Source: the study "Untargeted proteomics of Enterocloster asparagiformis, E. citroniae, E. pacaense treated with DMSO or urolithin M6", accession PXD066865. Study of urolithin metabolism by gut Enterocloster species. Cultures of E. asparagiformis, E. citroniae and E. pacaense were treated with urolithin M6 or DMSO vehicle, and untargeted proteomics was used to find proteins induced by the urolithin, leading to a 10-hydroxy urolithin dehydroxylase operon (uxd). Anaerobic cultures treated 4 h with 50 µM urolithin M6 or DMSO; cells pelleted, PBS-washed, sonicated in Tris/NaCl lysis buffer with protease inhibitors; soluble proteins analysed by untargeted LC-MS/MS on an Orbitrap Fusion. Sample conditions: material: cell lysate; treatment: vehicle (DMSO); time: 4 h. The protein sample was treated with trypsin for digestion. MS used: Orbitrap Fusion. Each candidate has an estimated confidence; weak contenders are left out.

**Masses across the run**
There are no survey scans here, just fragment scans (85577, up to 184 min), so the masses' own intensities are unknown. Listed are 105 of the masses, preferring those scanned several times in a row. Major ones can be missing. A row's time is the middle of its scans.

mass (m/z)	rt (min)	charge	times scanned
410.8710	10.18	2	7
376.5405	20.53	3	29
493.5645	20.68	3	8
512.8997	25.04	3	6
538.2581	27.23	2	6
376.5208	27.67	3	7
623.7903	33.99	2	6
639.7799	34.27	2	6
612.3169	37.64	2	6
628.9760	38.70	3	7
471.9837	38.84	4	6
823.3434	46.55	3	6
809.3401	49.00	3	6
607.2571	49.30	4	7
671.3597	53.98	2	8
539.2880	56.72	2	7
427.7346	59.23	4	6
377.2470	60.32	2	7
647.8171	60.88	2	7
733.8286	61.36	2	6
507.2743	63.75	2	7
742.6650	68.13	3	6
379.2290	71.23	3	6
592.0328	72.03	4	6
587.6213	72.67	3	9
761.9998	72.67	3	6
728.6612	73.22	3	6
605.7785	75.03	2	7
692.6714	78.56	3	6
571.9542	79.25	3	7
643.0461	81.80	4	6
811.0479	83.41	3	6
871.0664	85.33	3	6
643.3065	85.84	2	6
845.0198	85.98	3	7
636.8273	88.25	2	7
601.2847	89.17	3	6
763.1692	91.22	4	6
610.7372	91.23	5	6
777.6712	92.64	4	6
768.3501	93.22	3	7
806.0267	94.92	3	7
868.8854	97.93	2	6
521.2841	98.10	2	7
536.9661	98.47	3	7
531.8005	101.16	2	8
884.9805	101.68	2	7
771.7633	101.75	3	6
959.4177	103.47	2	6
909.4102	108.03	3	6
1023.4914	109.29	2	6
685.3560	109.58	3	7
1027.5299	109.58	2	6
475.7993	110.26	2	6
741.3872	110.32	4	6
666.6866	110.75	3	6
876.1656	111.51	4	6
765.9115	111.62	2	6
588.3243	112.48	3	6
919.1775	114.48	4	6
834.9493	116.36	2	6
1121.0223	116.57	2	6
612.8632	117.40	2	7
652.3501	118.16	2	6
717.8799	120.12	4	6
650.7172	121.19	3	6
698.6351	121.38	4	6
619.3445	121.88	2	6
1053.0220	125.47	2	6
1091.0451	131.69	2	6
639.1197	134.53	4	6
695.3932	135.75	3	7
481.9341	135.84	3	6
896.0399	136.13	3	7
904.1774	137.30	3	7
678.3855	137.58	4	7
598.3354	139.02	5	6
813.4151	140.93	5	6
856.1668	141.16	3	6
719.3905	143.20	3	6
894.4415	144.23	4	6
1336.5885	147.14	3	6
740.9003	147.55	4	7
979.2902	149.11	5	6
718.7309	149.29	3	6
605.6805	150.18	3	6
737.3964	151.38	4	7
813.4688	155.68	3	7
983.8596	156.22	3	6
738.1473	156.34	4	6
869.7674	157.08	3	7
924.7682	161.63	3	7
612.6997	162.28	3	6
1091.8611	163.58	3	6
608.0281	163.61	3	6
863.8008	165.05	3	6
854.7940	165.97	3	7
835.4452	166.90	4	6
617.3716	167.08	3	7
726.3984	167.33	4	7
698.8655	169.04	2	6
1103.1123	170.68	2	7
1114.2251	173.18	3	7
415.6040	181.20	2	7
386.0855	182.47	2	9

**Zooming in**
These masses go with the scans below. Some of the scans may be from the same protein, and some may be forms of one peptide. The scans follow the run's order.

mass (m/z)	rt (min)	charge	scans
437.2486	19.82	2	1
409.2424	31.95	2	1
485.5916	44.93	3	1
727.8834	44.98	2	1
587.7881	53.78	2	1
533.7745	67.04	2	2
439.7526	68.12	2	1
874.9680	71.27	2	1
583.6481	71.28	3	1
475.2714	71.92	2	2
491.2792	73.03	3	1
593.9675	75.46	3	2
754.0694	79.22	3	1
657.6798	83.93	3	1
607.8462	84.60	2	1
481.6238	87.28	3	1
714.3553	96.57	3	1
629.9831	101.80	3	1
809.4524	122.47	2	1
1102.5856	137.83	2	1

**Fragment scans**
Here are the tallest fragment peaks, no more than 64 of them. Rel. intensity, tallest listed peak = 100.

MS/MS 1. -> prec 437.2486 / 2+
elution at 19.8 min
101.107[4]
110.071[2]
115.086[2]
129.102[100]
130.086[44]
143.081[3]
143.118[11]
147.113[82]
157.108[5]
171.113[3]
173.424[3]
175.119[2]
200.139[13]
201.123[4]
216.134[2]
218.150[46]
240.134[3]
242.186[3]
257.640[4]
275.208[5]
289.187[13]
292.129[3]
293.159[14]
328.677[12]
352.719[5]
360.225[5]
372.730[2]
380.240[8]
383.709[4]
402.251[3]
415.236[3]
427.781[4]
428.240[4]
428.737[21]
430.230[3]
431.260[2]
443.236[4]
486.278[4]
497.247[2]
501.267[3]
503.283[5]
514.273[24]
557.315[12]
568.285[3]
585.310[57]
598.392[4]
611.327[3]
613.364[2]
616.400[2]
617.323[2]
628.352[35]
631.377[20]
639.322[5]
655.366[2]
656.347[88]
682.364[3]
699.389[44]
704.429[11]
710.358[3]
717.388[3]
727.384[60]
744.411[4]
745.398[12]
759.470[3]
Sequences that fit:
  RNTAAAAAK (confident, 99%)
Assignments:
mz,ion
101.107,Imm-K
115.086,internal AA-CO
129.102,y1-H2O
130.086,y1-NH3
143.081,internal AA
147.113,y1
200.139,y2-H2O
201.123,y2-NH3
216.134,y5^2
218.150,y2
257.640,b5^2
289.187,y3
293.159,b6^2
328.677,b7^2
360.225,y4
428.240,p-H2O^2
428.737,p-NH3^2
431.260,y5
443.236,b4
486.278,a5
497.247,b5-NH3
514.273,b5
557.315,a6
568.285,b6-NH3
585.310,b6
628.352,a7
639.322,b7-NH3
656.347,b7
699.389,a8
710.358,b8-NH3
717.388,y8
727.384,b8

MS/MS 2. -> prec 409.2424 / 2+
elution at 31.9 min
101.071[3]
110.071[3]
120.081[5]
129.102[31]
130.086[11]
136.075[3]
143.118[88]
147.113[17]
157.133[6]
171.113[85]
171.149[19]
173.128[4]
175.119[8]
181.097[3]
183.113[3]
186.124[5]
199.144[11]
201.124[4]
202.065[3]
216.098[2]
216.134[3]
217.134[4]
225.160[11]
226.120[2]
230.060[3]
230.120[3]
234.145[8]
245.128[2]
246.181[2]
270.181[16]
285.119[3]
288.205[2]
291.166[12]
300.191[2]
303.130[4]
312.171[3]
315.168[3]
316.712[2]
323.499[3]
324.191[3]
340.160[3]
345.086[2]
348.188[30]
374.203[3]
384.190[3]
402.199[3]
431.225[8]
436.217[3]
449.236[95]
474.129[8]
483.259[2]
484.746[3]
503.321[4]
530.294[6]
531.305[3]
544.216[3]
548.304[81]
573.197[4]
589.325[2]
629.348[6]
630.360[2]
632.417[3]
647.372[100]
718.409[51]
Sequences that fit:
  VAVVTGGSK (confident, 99%)
Assignments:
mz,ion
129.102,y1-H2O
130.086,y1-NH3
143.118,a2
147.113,y1
171.113,b2
171.149,internal VV-CO
173.128,internal VT-CO
183.113,internal VT-H2O
199.144,internal VV
201.124,internal VT
216.098,internal TGG
216.134,y2-H2O
234.145,y2
270.181,b3
291.166,y3
300.191,internal VVT
303.130,internal TGGS
315.168,internal VTGG
324.191,y7^2
348.188,y4
431.225,y5-H2O
449.236,y5
530.294,y6-H2O
548.304,y6
647.372,y7
718.409,y8

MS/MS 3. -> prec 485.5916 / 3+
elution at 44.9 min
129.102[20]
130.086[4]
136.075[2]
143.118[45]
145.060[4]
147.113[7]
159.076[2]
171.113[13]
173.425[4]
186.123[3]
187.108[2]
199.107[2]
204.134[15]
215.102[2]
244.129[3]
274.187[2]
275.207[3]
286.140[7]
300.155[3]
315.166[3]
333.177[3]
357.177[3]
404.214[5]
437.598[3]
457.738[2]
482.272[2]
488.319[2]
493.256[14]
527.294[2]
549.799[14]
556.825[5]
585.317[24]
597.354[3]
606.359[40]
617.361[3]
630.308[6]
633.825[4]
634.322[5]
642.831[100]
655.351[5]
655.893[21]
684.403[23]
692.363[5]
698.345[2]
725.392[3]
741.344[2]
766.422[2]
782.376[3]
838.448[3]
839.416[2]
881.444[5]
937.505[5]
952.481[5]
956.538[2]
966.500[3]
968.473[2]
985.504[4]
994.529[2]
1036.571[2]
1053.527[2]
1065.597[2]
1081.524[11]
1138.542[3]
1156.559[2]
Sequences that fit:
  AVDAIARQPEAEGK (confident, 99%)
Assignments:
mz,ion
129.102,y1-H2O
130.086,y1-NH3
143.118,a2
147.113,y1
171.113,b2
186.123,y2-H2O
187.108,y2-NH3
204.134,y2
215.102,internal VD
286.140,b3
300.155,internal DAI
315.166,y3-H2O
333.177,y3
357.177,b4
404.214,y4
457.738,y8^2
493.256,y9^2
549.799,y10^2
585.317,y11^2
630.308,y6
633.825,y12-H2O^2
634.322,y12-NH3^2
642.831,y12^2
692.363,y13^2
741.344,y7-NH3
968.473,y9-NH3
985.504,y9
Further peaks fit a co-eluting peptide: SGVVRPEIENVKK, charge 3, m/z 485.62; its peaks: b2 145.060, b3 244.129, y2 275.207, y4 488.319, y5 617.361, b7 725.392, y8 956.538

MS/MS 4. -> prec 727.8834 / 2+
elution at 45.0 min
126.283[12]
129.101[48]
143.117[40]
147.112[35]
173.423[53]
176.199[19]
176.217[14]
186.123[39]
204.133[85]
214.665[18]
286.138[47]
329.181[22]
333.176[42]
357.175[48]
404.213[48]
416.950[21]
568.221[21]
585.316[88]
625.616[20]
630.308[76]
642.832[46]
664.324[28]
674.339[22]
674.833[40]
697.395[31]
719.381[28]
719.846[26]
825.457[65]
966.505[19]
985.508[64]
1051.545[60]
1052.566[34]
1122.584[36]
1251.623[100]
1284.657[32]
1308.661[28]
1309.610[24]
Same neutral mass as scan 3, at another charge and at about the same time. Shared peaks include scan 3's y1, y2, y3, y4, y6, y9, y11^2 and y12^2.
Sequences that fit:
  AVDAIARQPEAEGK (confident, 99%)
Assignments:
mz,ion
129.101,y1-H2O
143.117,a2
147.112,y1
186.123,y2-H2O
204.133,y2
286.138,b3
329.181,a4
333.176,y3
357.175,b4
404.213,y4
585.316,y11^2
630.308,y6
642.832,y12^2
697.395,b7
825.457,b8
985.508,y9
1051.545,b10
1122.584,b11
1251.623,b12
1284.657,y12
1308.661,b13

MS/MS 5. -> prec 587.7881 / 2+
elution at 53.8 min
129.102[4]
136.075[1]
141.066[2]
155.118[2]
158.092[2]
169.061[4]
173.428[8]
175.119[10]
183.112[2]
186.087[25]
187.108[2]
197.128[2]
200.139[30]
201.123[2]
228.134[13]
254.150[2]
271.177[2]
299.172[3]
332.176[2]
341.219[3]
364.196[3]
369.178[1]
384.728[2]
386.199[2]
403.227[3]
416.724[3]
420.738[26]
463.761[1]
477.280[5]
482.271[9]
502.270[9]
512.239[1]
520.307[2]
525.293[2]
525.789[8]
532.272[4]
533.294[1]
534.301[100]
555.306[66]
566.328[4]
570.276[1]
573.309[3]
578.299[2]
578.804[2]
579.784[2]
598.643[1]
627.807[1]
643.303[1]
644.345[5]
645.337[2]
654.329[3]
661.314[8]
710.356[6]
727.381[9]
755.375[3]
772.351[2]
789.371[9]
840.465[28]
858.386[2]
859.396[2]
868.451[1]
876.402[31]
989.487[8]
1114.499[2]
Sequences that fit:
  ANISQEELDR (confident, 99%)
Assignments:
mz,ion
158.092,a2
169.061,b2-NH3
175.119,y1
186.087,b2
271.177,a3
299.172,b3
369.178,b4-NH3
386.199,b4
403.227,y3
532.272,y4
643.303,b6
661.314,y5
772.351,b7
789.371,y6
858.386,y7-H2O
859.396,y7-H2O+i
876.402,y7
989.487,y8

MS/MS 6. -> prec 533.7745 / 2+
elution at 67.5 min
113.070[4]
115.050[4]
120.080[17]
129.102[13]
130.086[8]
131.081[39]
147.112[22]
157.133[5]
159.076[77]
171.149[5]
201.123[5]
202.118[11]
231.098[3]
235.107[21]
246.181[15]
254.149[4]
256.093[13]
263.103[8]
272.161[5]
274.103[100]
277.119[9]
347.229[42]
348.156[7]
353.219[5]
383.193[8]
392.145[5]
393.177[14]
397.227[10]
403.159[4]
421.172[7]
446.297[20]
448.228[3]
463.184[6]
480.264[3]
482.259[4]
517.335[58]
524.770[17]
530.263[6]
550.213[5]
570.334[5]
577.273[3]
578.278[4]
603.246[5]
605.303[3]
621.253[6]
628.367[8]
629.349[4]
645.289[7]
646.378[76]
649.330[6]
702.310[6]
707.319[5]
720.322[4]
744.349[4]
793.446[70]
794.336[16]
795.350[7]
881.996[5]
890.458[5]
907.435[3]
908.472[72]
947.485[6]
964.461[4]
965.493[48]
Sequences that fit:
  TGDFEAVTVK (confident, 99%)
Assignments:
mz,ion
120.080,Imm-F
129.102,y1-H2O
130.086,y1-NH3
131.081,a2
147.112,y1
159.076,b2
201.123,internal VT
235.107,internal DF-CO
246.181,y2
254.149,internal AVT-H2O
256.093,b3-H2O
263.103,internal DF
272.161,internal AVT
274.103,b3
277.119,internal FE
347.229,y3
348.156,internal FEA
392.145,internal DFE
393.177,a4
397.227,y7^2
403.159,b4-H2O
421.172,b4
446.297,y4
463.184,internal DFEA
517.335,y5
524.770,p-H2O^2
550.213,b5
603.246,b6-H2O
621.253,b6
628.367,y6-H2O
629.349,y6-NH3
646.378,y6
702.310,b7-H2O
720.322,b7
793.446,y7
890.458,y8-H2O
908.472,y8
947.485,y9-H2O
965.493,y9

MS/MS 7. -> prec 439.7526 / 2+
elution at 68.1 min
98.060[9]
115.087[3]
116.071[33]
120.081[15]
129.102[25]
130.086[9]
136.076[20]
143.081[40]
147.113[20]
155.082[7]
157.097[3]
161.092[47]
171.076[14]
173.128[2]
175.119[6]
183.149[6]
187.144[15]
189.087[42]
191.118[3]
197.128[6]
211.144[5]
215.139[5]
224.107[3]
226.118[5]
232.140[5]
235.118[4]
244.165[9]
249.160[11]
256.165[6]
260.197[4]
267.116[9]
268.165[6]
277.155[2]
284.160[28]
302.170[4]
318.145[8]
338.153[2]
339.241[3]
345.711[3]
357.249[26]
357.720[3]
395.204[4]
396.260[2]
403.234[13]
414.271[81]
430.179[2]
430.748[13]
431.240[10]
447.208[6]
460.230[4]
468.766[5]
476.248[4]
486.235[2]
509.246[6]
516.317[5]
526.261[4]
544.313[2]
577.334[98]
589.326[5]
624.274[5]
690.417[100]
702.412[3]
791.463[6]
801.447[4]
Sequences that fit:
  STLYGPLK (confident, 99%)
Assignments:
mz,ion
129.102,y1-H2O
130.086,y1-NH3
136.076,Imm-Y
147.113,y1
155.082,internal GP
161.092,a2
171.076,b2-H2O
183.149,internal PL-CO
187.144,internal TL-CO
189.087,b2
197.128,internal TL-H2O
211.144,internal PL
215.139,internal TL
249.160,internal LY-CO
260.197,y2
268.165,internal GPL
277.155,internal LY
284.160,b3-H2O
302.170,b3
318.145,internal YGP
339.241,y3-H2O
345.711,y6^2
357.249,y3
396.260,y4-H2O
414.271,y4
430.748,p-H2O^2
431.240,p-NH3^2
577.334,y5
690.417,y6
791.463,y7

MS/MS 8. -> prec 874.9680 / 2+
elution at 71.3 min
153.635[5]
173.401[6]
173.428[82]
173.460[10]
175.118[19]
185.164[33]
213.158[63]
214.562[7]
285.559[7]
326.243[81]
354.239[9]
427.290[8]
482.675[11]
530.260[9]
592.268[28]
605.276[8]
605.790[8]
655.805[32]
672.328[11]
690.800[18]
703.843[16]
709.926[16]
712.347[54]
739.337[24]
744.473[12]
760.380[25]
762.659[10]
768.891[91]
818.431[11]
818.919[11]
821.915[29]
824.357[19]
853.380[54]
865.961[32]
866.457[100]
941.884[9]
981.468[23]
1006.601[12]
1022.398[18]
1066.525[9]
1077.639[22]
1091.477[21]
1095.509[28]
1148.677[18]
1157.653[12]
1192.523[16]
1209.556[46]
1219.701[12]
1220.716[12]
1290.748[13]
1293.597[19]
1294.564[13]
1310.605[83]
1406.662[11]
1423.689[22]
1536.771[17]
Sequences that fit:
  IVLFTNNKNLSSNER (fairly confident, 90%)
Assignments:
mz,ion
175.118,y1
185.164,a2
213.158,b2
326.243,b3
592.268,y5
703.843,y12-NH3^2
712.347,y12^2
760.380,y13-NH3^2
768.891,y13^2
818.431,y14^2
865.961,p-H2O^2
866.457,p-NH3^2
1157.653,b10
1406.662,y12-NH3
1423.689,y12
1536.771,y13

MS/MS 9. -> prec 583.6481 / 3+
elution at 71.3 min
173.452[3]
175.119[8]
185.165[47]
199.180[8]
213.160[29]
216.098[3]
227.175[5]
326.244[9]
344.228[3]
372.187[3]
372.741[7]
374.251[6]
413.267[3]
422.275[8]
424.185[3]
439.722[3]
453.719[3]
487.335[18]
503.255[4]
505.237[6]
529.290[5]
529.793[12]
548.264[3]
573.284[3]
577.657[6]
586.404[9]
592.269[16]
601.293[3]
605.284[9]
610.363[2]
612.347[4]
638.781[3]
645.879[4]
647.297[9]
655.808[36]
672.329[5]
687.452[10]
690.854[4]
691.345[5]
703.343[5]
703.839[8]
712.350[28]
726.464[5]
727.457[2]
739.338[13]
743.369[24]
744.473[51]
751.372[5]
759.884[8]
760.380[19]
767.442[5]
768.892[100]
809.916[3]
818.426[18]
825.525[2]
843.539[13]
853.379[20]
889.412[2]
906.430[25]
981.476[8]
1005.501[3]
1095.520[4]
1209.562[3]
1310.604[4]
Same neutral mass as scan 8, at another charge and at about the same time. Shared peaks include scan 8's b2, b3, y1, y5, y12^2, y13^2 and y14^2.
Sequences that fit:
  IVLFTNNKNLSSNER (fairly confident, 90%)
Assignments:
mz,ion
175.119,y1
185.165,a2
213.160,b2
326.244,b3
505.237,y4
592.269,y5
703.343,y12-H2O^2
703.839,y12-NH3^2
712.350,y12^2
759.884,y13-H2O^2
760.380,y13-NH3^2
768.892,y13^2
809.916,y14-NH3^2
818.426,y14^2
Further peaks fit a co-eluting peptide: TNDKAAAAYVGTVIAKR, charge 3, m/z 583.66; its peaks: b2 216.098, y3 374.251, y4 487.335, y5 586.404, b6 601.293, b7 672.329, y6 687.452, b8 743.369, y7 744.473, y8 843.539, b9 906.430, b10 1005.501

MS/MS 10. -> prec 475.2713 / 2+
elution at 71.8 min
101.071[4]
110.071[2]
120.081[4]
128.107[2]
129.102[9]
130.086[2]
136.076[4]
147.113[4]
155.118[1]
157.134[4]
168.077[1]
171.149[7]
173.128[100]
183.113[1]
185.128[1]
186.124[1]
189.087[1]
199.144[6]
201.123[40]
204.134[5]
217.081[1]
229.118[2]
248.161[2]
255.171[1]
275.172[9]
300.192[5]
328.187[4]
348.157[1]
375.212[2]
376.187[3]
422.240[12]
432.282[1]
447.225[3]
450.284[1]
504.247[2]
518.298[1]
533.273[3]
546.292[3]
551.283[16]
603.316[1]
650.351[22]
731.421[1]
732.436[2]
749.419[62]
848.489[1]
Sequences that fit:
  TVVVEFAGK (confident, 99%)
Assignments:
mz,ion
120.081,Imm-F
129.102,y1-H2O
130.086,y1-NH3
147.113,y1
171.149,internal VV-CO
173.128,a2
183.113,b2-H2O
186.124,y2-H2O
199.144,internal VV
201.123,b2
204.134,y2
229.118,internal VE
275.172,y3
300.192,b3
328.187,internal VVE
348.157,internal EFA
375.212,y7^2
376.187,internal VEF
422.240,y4
447.225,internal VEFA
533.273,y5-H2O
551.283,y5
650.351,y6
749.419,y7
848.489,y8

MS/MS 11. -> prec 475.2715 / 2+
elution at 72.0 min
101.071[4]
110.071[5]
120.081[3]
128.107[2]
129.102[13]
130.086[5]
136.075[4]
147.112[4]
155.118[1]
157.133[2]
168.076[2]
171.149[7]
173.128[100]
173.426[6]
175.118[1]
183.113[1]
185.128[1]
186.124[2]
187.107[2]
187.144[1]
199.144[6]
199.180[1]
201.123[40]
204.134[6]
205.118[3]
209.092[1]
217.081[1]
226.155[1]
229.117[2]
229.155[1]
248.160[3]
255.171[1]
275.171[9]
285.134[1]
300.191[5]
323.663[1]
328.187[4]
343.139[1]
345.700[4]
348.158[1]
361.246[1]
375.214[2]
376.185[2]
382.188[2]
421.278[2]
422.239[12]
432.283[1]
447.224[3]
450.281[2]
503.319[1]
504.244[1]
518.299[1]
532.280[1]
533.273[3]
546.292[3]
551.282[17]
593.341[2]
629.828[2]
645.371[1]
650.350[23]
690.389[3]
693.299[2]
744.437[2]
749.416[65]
The same precursor as scan 10 and at about the same time. The peaks in common include scan 10's y1, y2, y3, y4, y5, y6, y7 and y7^2.
Sequences that fit:
  TVVVEFAGK (confident, 99%)
Assignments:
mz,ion
120.081,Imm-F
129.102,y1-H2O
130.086,y1-NH3
147.112,y1
171.149,internal VV-CO
173.128,a2
183.113,b2-H2O
186.124,y2-H2O
187.107,y2-NH3
199.144,internal VV
201.123,b2
204.134,y2
229.117,internal VE
275.171,y3
300.191,b3
328.187,internal VVE
348.158,internal EFA
375.214,y7^2
376.185,internal VEF
422.239,y4
447.224,internal VEFA
533.273,y5-H2O
551.282,y5
650.350,y6
749.416,y7

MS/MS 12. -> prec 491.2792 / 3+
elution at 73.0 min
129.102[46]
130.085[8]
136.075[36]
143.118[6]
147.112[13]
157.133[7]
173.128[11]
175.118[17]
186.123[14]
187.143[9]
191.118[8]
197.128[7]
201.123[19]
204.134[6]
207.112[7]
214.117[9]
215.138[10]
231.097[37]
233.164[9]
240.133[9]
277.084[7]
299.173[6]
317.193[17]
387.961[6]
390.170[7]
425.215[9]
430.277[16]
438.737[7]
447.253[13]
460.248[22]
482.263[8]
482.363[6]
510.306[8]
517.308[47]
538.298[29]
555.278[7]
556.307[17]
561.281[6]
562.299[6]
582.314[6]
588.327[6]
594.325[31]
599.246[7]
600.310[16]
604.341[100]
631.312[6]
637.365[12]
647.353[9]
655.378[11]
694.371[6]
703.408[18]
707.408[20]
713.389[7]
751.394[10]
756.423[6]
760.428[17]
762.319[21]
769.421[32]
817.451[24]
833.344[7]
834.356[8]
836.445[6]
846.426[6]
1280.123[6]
Sequences that fit:
  EKGGAIVNVSSLAAR (confident, 99%)
Assignments:
mz,ion
175.118,y1
240.133,b2-H2O
299.173,internal GGAI
317.193,y3
425.215,b5-H2O
430.277,y4
517.308,y5
538.298,b6-H2O
556.307,b6
604.341,y6
637.365,b7-H2O
655.378,b7
703.408,y7
769.421,b8
817.451,y8

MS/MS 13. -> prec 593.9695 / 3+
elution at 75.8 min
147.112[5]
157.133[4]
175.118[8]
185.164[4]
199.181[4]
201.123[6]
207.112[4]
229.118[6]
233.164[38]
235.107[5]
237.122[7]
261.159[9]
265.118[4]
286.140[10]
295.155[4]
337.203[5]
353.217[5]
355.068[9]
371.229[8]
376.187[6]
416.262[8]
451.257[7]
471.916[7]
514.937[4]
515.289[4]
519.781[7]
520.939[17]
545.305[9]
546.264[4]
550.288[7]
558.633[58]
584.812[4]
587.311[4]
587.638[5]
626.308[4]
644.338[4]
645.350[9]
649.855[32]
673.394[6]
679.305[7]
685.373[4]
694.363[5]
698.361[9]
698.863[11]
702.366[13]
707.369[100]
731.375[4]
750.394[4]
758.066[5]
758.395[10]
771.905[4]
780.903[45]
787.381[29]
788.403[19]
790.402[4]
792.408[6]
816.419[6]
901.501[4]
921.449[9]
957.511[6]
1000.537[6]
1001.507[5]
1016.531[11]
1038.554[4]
Sequences that fit: unknown

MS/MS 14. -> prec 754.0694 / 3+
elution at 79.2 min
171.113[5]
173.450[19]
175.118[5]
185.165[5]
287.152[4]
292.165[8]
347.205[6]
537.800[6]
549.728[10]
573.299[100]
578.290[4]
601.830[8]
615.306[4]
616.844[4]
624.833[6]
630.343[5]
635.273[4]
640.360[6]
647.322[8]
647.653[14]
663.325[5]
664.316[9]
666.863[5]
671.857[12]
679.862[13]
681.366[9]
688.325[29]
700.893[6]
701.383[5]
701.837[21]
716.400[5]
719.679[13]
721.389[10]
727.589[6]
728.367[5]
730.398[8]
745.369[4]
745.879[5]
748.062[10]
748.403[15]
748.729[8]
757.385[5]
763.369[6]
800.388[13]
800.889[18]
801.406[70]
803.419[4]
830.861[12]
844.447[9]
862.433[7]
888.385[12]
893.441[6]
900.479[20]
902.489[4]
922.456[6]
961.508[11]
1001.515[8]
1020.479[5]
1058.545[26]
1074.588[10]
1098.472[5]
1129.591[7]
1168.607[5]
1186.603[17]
Sequences that fit:
  YKNNDKVVIGAGTVLDPETAR (confident, 99%)
Assignments:
mz,ion
171.113,internal IG
175.118,y1
287.152,y5^2
292.165,b2
347.205,y3
537.800,b9^2
573.299,y5
601.830,b11^2
630.343,b12^2
635.273,b5
671.857,b13-H2O^2
688.325,y6
721.389,b14-H2O^2
730.398,b14^2
745.369,b6-H2O
748.062,p-H2O^3
748.403,p-NH3^3
763.369,b6
801.406,y7
844.447,b16^2
862.433,b7
900.479,y8
961.508,b8
1001.515,y9
1058.545,y10
1074.588,b9
1129.591,y11
1168.607,y12-H2O
1186.603,y12

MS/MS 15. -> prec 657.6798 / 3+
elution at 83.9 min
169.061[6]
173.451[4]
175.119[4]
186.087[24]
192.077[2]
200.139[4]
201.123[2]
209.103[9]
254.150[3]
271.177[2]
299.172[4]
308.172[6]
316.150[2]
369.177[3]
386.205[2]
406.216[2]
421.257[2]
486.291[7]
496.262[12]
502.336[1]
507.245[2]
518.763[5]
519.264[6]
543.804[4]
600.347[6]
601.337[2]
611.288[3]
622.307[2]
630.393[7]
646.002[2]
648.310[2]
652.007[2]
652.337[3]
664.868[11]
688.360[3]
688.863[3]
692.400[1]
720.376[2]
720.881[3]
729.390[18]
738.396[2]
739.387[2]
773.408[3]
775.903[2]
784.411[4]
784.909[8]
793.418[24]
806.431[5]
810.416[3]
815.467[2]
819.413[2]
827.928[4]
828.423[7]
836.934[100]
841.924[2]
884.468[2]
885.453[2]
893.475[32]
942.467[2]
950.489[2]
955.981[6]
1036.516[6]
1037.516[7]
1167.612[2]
Relative to scan 5, the neutral mass is about 796.46 Da heavier. Recurring here: scan 5's b2, b3, b4 and y1.
Sequences that fit:
  ANISQEELDRNAGATLLR (confident, 99%)
Assignments:
mz,ion
169.061,b2-NH3
175.119,y1
186.087,b2
201.123,internal IS
271.177,a3
299.172,b3
369.177,b4-NH3
386.205,b4
486.291,y9^2
502.336,y4
543.804,y10^2
600.347,y11^2
630.393,y6
652.007,p-NH3^3
652.337,p-NH3^3+i
664.868,y12^2
720.881,y13-NH3^2
729.390,y13^2
784.411,y14-H2O^2
784.909,y14-NH3^2
793.418,y14^2
815.467,y8
827.928,y15-H2O^2
828.423,y15-NH3^2
836.934,y15^2
884.468,y16-H2O^2
893.475,y16^2
950.489,y17^2

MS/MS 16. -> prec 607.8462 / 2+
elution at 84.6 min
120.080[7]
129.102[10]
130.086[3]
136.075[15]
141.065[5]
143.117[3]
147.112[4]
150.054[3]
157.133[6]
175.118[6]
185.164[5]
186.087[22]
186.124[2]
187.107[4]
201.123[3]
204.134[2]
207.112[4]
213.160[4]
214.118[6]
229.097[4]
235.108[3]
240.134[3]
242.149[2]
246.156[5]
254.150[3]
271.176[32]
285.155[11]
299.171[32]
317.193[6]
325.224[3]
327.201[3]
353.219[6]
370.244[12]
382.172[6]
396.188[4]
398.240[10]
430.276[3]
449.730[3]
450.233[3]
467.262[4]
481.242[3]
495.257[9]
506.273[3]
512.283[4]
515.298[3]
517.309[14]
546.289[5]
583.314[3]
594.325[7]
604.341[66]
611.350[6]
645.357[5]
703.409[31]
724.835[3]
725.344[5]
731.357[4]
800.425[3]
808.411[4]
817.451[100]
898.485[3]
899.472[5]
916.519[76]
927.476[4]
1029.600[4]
Against scan 12, this peptide measures about 257.14 Da lighter. The peaks in common include that scan's y1, y3, y4, y5, y6, y7 and y8. Moved by the same mass: scan 12's b6 to 299.171 (b4 here), b7 to 398.240 (b5 here), b8 to 512.283 (b6 here).
Sequences that fit:
  GGAIVNVSSLAAR (confident, 99%)
Assignments:
mz,ion
175.118,y1
185.164,internal IV-CO
186.087,b3
186.124,internal VN-CO
187.107,internal VS
201.123,internal SL
213.160,internal IV
214.118,internal VN
242.149,internal GAI
246.156,y2
271.176,a4
299.171,b4
317.193,y3
327.201,internal IVN
370.244,a5
398.240,b5
430.276,y4
495.257,b6-NH3
512.283,b6
517.309,y5
594.325,b7-NH3
604.341,y6
611.350,b7
703.409,y7
800.425,y8-NH3
817.451,y8
916.519,y9
1029.600,y10

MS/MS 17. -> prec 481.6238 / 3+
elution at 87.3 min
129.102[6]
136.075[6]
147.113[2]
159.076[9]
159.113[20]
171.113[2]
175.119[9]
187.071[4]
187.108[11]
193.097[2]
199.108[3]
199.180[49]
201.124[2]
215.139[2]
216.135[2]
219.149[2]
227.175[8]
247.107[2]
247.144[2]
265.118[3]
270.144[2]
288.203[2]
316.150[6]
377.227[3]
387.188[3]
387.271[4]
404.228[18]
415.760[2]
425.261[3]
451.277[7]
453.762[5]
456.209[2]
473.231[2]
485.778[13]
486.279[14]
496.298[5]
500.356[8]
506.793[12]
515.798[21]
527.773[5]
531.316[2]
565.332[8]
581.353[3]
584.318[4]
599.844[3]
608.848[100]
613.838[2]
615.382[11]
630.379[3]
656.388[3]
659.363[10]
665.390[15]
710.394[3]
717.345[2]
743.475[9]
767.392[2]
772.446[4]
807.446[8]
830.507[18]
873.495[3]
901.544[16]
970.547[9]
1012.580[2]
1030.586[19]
Sequences that fit:
  LISVEASKDIVLR (confident, 99%)
Assignments:
mz,ion
159.076,internal AS
159.113,internal SV-CO
175.119,y1
187.108,internal SV
199.180,a2
201.124,internal IS
216.135,internal SK
227.175,b2
288.203,y2
316.150,internal SVE
387.188,internal SVEA
387.271,y3
415.760,y7^2
451.277,y8^2
500.356,y4
506.793,y9-H2O^2
515.798,y9^2
565.332,y10^2
599.844,y11-H2O^2
608.848,y11^2
615.382,y5
656.388,y12-H2O^2
665.390,y12^2
743.475,y6
830.507,y7
901.544,y8
1012.580,y9-H2O
1030.586,y9

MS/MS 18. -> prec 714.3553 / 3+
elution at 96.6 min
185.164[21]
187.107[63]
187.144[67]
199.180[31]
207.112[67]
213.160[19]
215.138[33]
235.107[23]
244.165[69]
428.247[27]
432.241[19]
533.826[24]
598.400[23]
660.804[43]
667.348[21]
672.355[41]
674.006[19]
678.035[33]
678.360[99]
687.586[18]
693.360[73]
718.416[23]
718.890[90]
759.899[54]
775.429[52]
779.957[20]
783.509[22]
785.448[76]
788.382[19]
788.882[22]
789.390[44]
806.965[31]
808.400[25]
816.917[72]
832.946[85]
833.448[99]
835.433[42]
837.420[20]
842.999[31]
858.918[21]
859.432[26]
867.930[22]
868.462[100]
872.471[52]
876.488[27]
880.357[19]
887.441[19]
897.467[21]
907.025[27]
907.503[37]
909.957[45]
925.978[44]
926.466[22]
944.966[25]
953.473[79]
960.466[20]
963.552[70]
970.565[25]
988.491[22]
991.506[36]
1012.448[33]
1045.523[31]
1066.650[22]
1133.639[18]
Sequences that fit: unknown

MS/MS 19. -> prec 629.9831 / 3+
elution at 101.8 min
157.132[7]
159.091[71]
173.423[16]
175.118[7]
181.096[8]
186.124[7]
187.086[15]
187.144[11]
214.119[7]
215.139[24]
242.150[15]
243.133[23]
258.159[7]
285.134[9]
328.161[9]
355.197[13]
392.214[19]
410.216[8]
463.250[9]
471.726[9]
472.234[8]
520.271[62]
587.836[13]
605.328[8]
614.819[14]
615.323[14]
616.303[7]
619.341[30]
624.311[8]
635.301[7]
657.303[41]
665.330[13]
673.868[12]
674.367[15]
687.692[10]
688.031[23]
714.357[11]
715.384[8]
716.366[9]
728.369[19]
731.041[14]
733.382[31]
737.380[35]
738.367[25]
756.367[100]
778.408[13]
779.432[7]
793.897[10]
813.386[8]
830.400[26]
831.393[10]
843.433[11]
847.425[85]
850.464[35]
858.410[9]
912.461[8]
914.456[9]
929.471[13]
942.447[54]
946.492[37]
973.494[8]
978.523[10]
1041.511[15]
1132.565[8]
Sequences that fit:
  HFGSLDVWVNNVGATGSK (confident, 99%)
Assignments:
mz,ion
159.091,Imm-W
186.124,internal VN-CO
214.119,internal VN
285.134,b2
328.161,internal VNN
392.214,y4
463.250,y5
471.726,b8^2
520.271,y6
619.341,y7
624.311,p-NH3^3
635.301,b11^2
657.303,b6
665.330,y13-NH3^2
728.369,a7
733.382,y8
756.367,b7
793.897,y16-NH3^2
830.400,y9-NH3
847.425,y9
914.456,a8
929.471,y10-NH3
942.447,b8
946.492,y10
1041.511,b9
1132.565,y11

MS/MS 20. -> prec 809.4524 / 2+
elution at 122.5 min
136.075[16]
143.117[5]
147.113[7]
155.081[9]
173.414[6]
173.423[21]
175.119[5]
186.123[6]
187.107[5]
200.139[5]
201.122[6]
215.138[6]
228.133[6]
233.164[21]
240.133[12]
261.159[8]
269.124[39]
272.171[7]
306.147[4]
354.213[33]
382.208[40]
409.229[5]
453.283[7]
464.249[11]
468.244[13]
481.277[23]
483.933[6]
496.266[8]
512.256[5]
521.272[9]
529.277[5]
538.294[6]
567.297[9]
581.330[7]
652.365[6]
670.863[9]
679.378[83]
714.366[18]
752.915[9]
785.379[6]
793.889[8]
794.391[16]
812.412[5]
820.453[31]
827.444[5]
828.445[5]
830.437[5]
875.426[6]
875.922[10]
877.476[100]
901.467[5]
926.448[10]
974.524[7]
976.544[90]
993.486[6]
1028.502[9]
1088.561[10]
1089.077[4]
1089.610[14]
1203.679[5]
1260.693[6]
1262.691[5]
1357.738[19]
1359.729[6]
Sequences that fit:
  IFPGNIVGPAAISSFK (confident, 99%)
Assignments:
mz,ion
147.113,y1
155.081,internal PG
200.139,internal NI-CO
201.122,internal IS
228.133,internal NI
233.164,a2
240.133,internal PAA
261.159,b2
269.124,internal PGN
382.208,internal PGNI
468.244,y4
481.277,internal PGNIV
512.256,b5-NH3
529.277,b5
538.294,internal PGNIVG
581.330,y5
652.365,y6
670.863,y14-NH3^2
679.378,y14^2
752.915,y15^2
820.453,y8
877.476,y9
976.544,y10
1203.679,y12
1260.693,y13
1357.738,y14

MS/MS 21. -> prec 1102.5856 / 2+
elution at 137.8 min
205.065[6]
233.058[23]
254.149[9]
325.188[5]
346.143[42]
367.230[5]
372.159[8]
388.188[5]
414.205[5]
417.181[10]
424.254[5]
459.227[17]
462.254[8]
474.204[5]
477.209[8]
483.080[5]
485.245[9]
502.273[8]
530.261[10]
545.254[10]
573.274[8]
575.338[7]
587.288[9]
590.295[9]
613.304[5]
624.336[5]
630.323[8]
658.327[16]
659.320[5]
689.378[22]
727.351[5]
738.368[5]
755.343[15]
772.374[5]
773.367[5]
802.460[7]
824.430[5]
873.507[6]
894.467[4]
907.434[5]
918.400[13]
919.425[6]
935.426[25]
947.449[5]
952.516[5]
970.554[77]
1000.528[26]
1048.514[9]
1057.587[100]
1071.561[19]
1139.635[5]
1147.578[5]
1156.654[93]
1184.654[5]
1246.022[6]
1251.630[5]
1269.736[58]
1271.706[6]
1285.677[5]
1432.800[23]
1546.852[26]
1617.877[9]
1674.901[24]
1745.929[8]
Sequences that fit:
  AC[+58.0055]ILAGANYIVSPALNLDTVK (fairly confident, 90%)
Assignments:
mz,ion
205.065,a2
233.058,b2
346.143,b3
388.188,internal C[+58.0055]IL
459.227,b4
462.254,y4
530.261,b5
575.338,y5
587.288,b6
624.336,internal PALNLD
630.323,a7
658.327,b7
689.378,y6
755.343,b8-NH3
802.460,y7
873.507,y8
907.434,a9
918.400,b9-NH3
935.426,b9
970.554,y9
1048.514,b10
1057.587,y10
1139.635,y11-NH3
1147.578,b11
1156.654,y11
1269.736,y12
1432.800,y13
1546.852,y14
1617.877,y15
1674.901,y16
1745.929,y17

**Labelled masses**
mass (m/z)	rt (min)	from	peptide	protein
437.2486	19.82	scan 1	RNTAAAAAK	DUF6465 family protein (A0ABV1CZA0)
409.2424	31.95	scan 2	VAVVTGGSK	SDR family oxidoreductase (A0ABV1D9E7)
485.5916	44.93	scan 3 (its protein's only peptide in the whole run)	AVDAIARQPEAEGK	atpE (rests on one peptide)
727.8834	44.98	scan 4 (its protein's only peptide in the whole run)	AVDAIARQPEAEGK	atpE (rests on one peptide)
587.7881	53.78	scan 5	ANISQEELDR	SDR family oxidoreductase (A0ABV1D9E7)
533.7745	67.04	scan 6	TGDFEAVTVK	eda
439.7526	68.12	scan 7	STLYGPLK	SDR family oxidoreductase (A0ABV1D9E7)
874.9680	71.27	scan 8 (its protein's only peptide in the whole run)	IVLFTNNKNLSSNER	Choline-binding protein (A0ABV1DFB5) (rests on one peptide)
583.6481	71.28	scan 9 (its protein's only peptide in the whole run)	IVLFTNNKNLSSNER	Choline-binding protein (A0ABV1DFB5) (rests on one peptide)
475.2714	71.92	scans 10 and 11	TVVVEFAGK	DUF6465 family protein (A0ABV1CZA0)
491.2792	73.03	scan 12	EKGGAIVNVSSLAAR	SDR family oxidoreductase (A0ABV1D9E7)
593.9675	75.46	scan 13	unknown	-
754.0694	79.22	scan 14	YKNNDKVVIGAGTVLDPETAR	eda
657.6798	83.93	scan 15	ANISQEELDRNAGATLLR	SDR family oxidoreductase (A0ABV1D9E7)
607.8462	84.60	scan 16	GGAIVNVSSLAAR	SDR family oxidoreductase (A0ABV1D9E7)
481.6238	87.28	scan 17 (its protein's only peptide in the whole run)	LISVEASKDIVLR	Zinc ABC transporter solute-binding protein (A0A3E2VME1) (rests on one peptide)
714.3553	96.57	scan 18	unknown	-
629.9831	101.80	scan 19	HFGSLDVWVNNVGATGSK	SDR family oxidoreductase (A0ABV1D9E7)
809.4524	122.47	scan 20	IFPGNIVGPAAISSFK	eda
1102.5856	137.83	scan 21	AC[+58.0055]ILAGANYIVSPALNLDTVK	eda

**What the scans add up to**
- Scans 1, 10 and 11: 2 peptides of DUF6465 family protein (WMQ36_00605, A0ABV1CZA0, Enterocloster hominis). These scans cover residues 6-14 and 72-80 of its 134 residues.
- Scans 2, 5, 7, 12, 15, 16 and 19: 7 peptides of SDR family oxidoreductase (WMQ36_16795, A0ABV1D9E7, Enterocloster hominis). These scans cover residues 9-17, 80-97, 131-145, 152-159 and 195-212 of its 263 residues.
- Scans 6, 14, 20 and 21: 4 peptides of 2-dehydro-3-deoxyphosphogluconate aldolase/4-hydroxy-2-oxoglutarate aldolase (eda, C0D8N9, [Clostridium] asparagiforme). These scans cover residues 64-105, 137-152 and 194-203 of its 216 residues.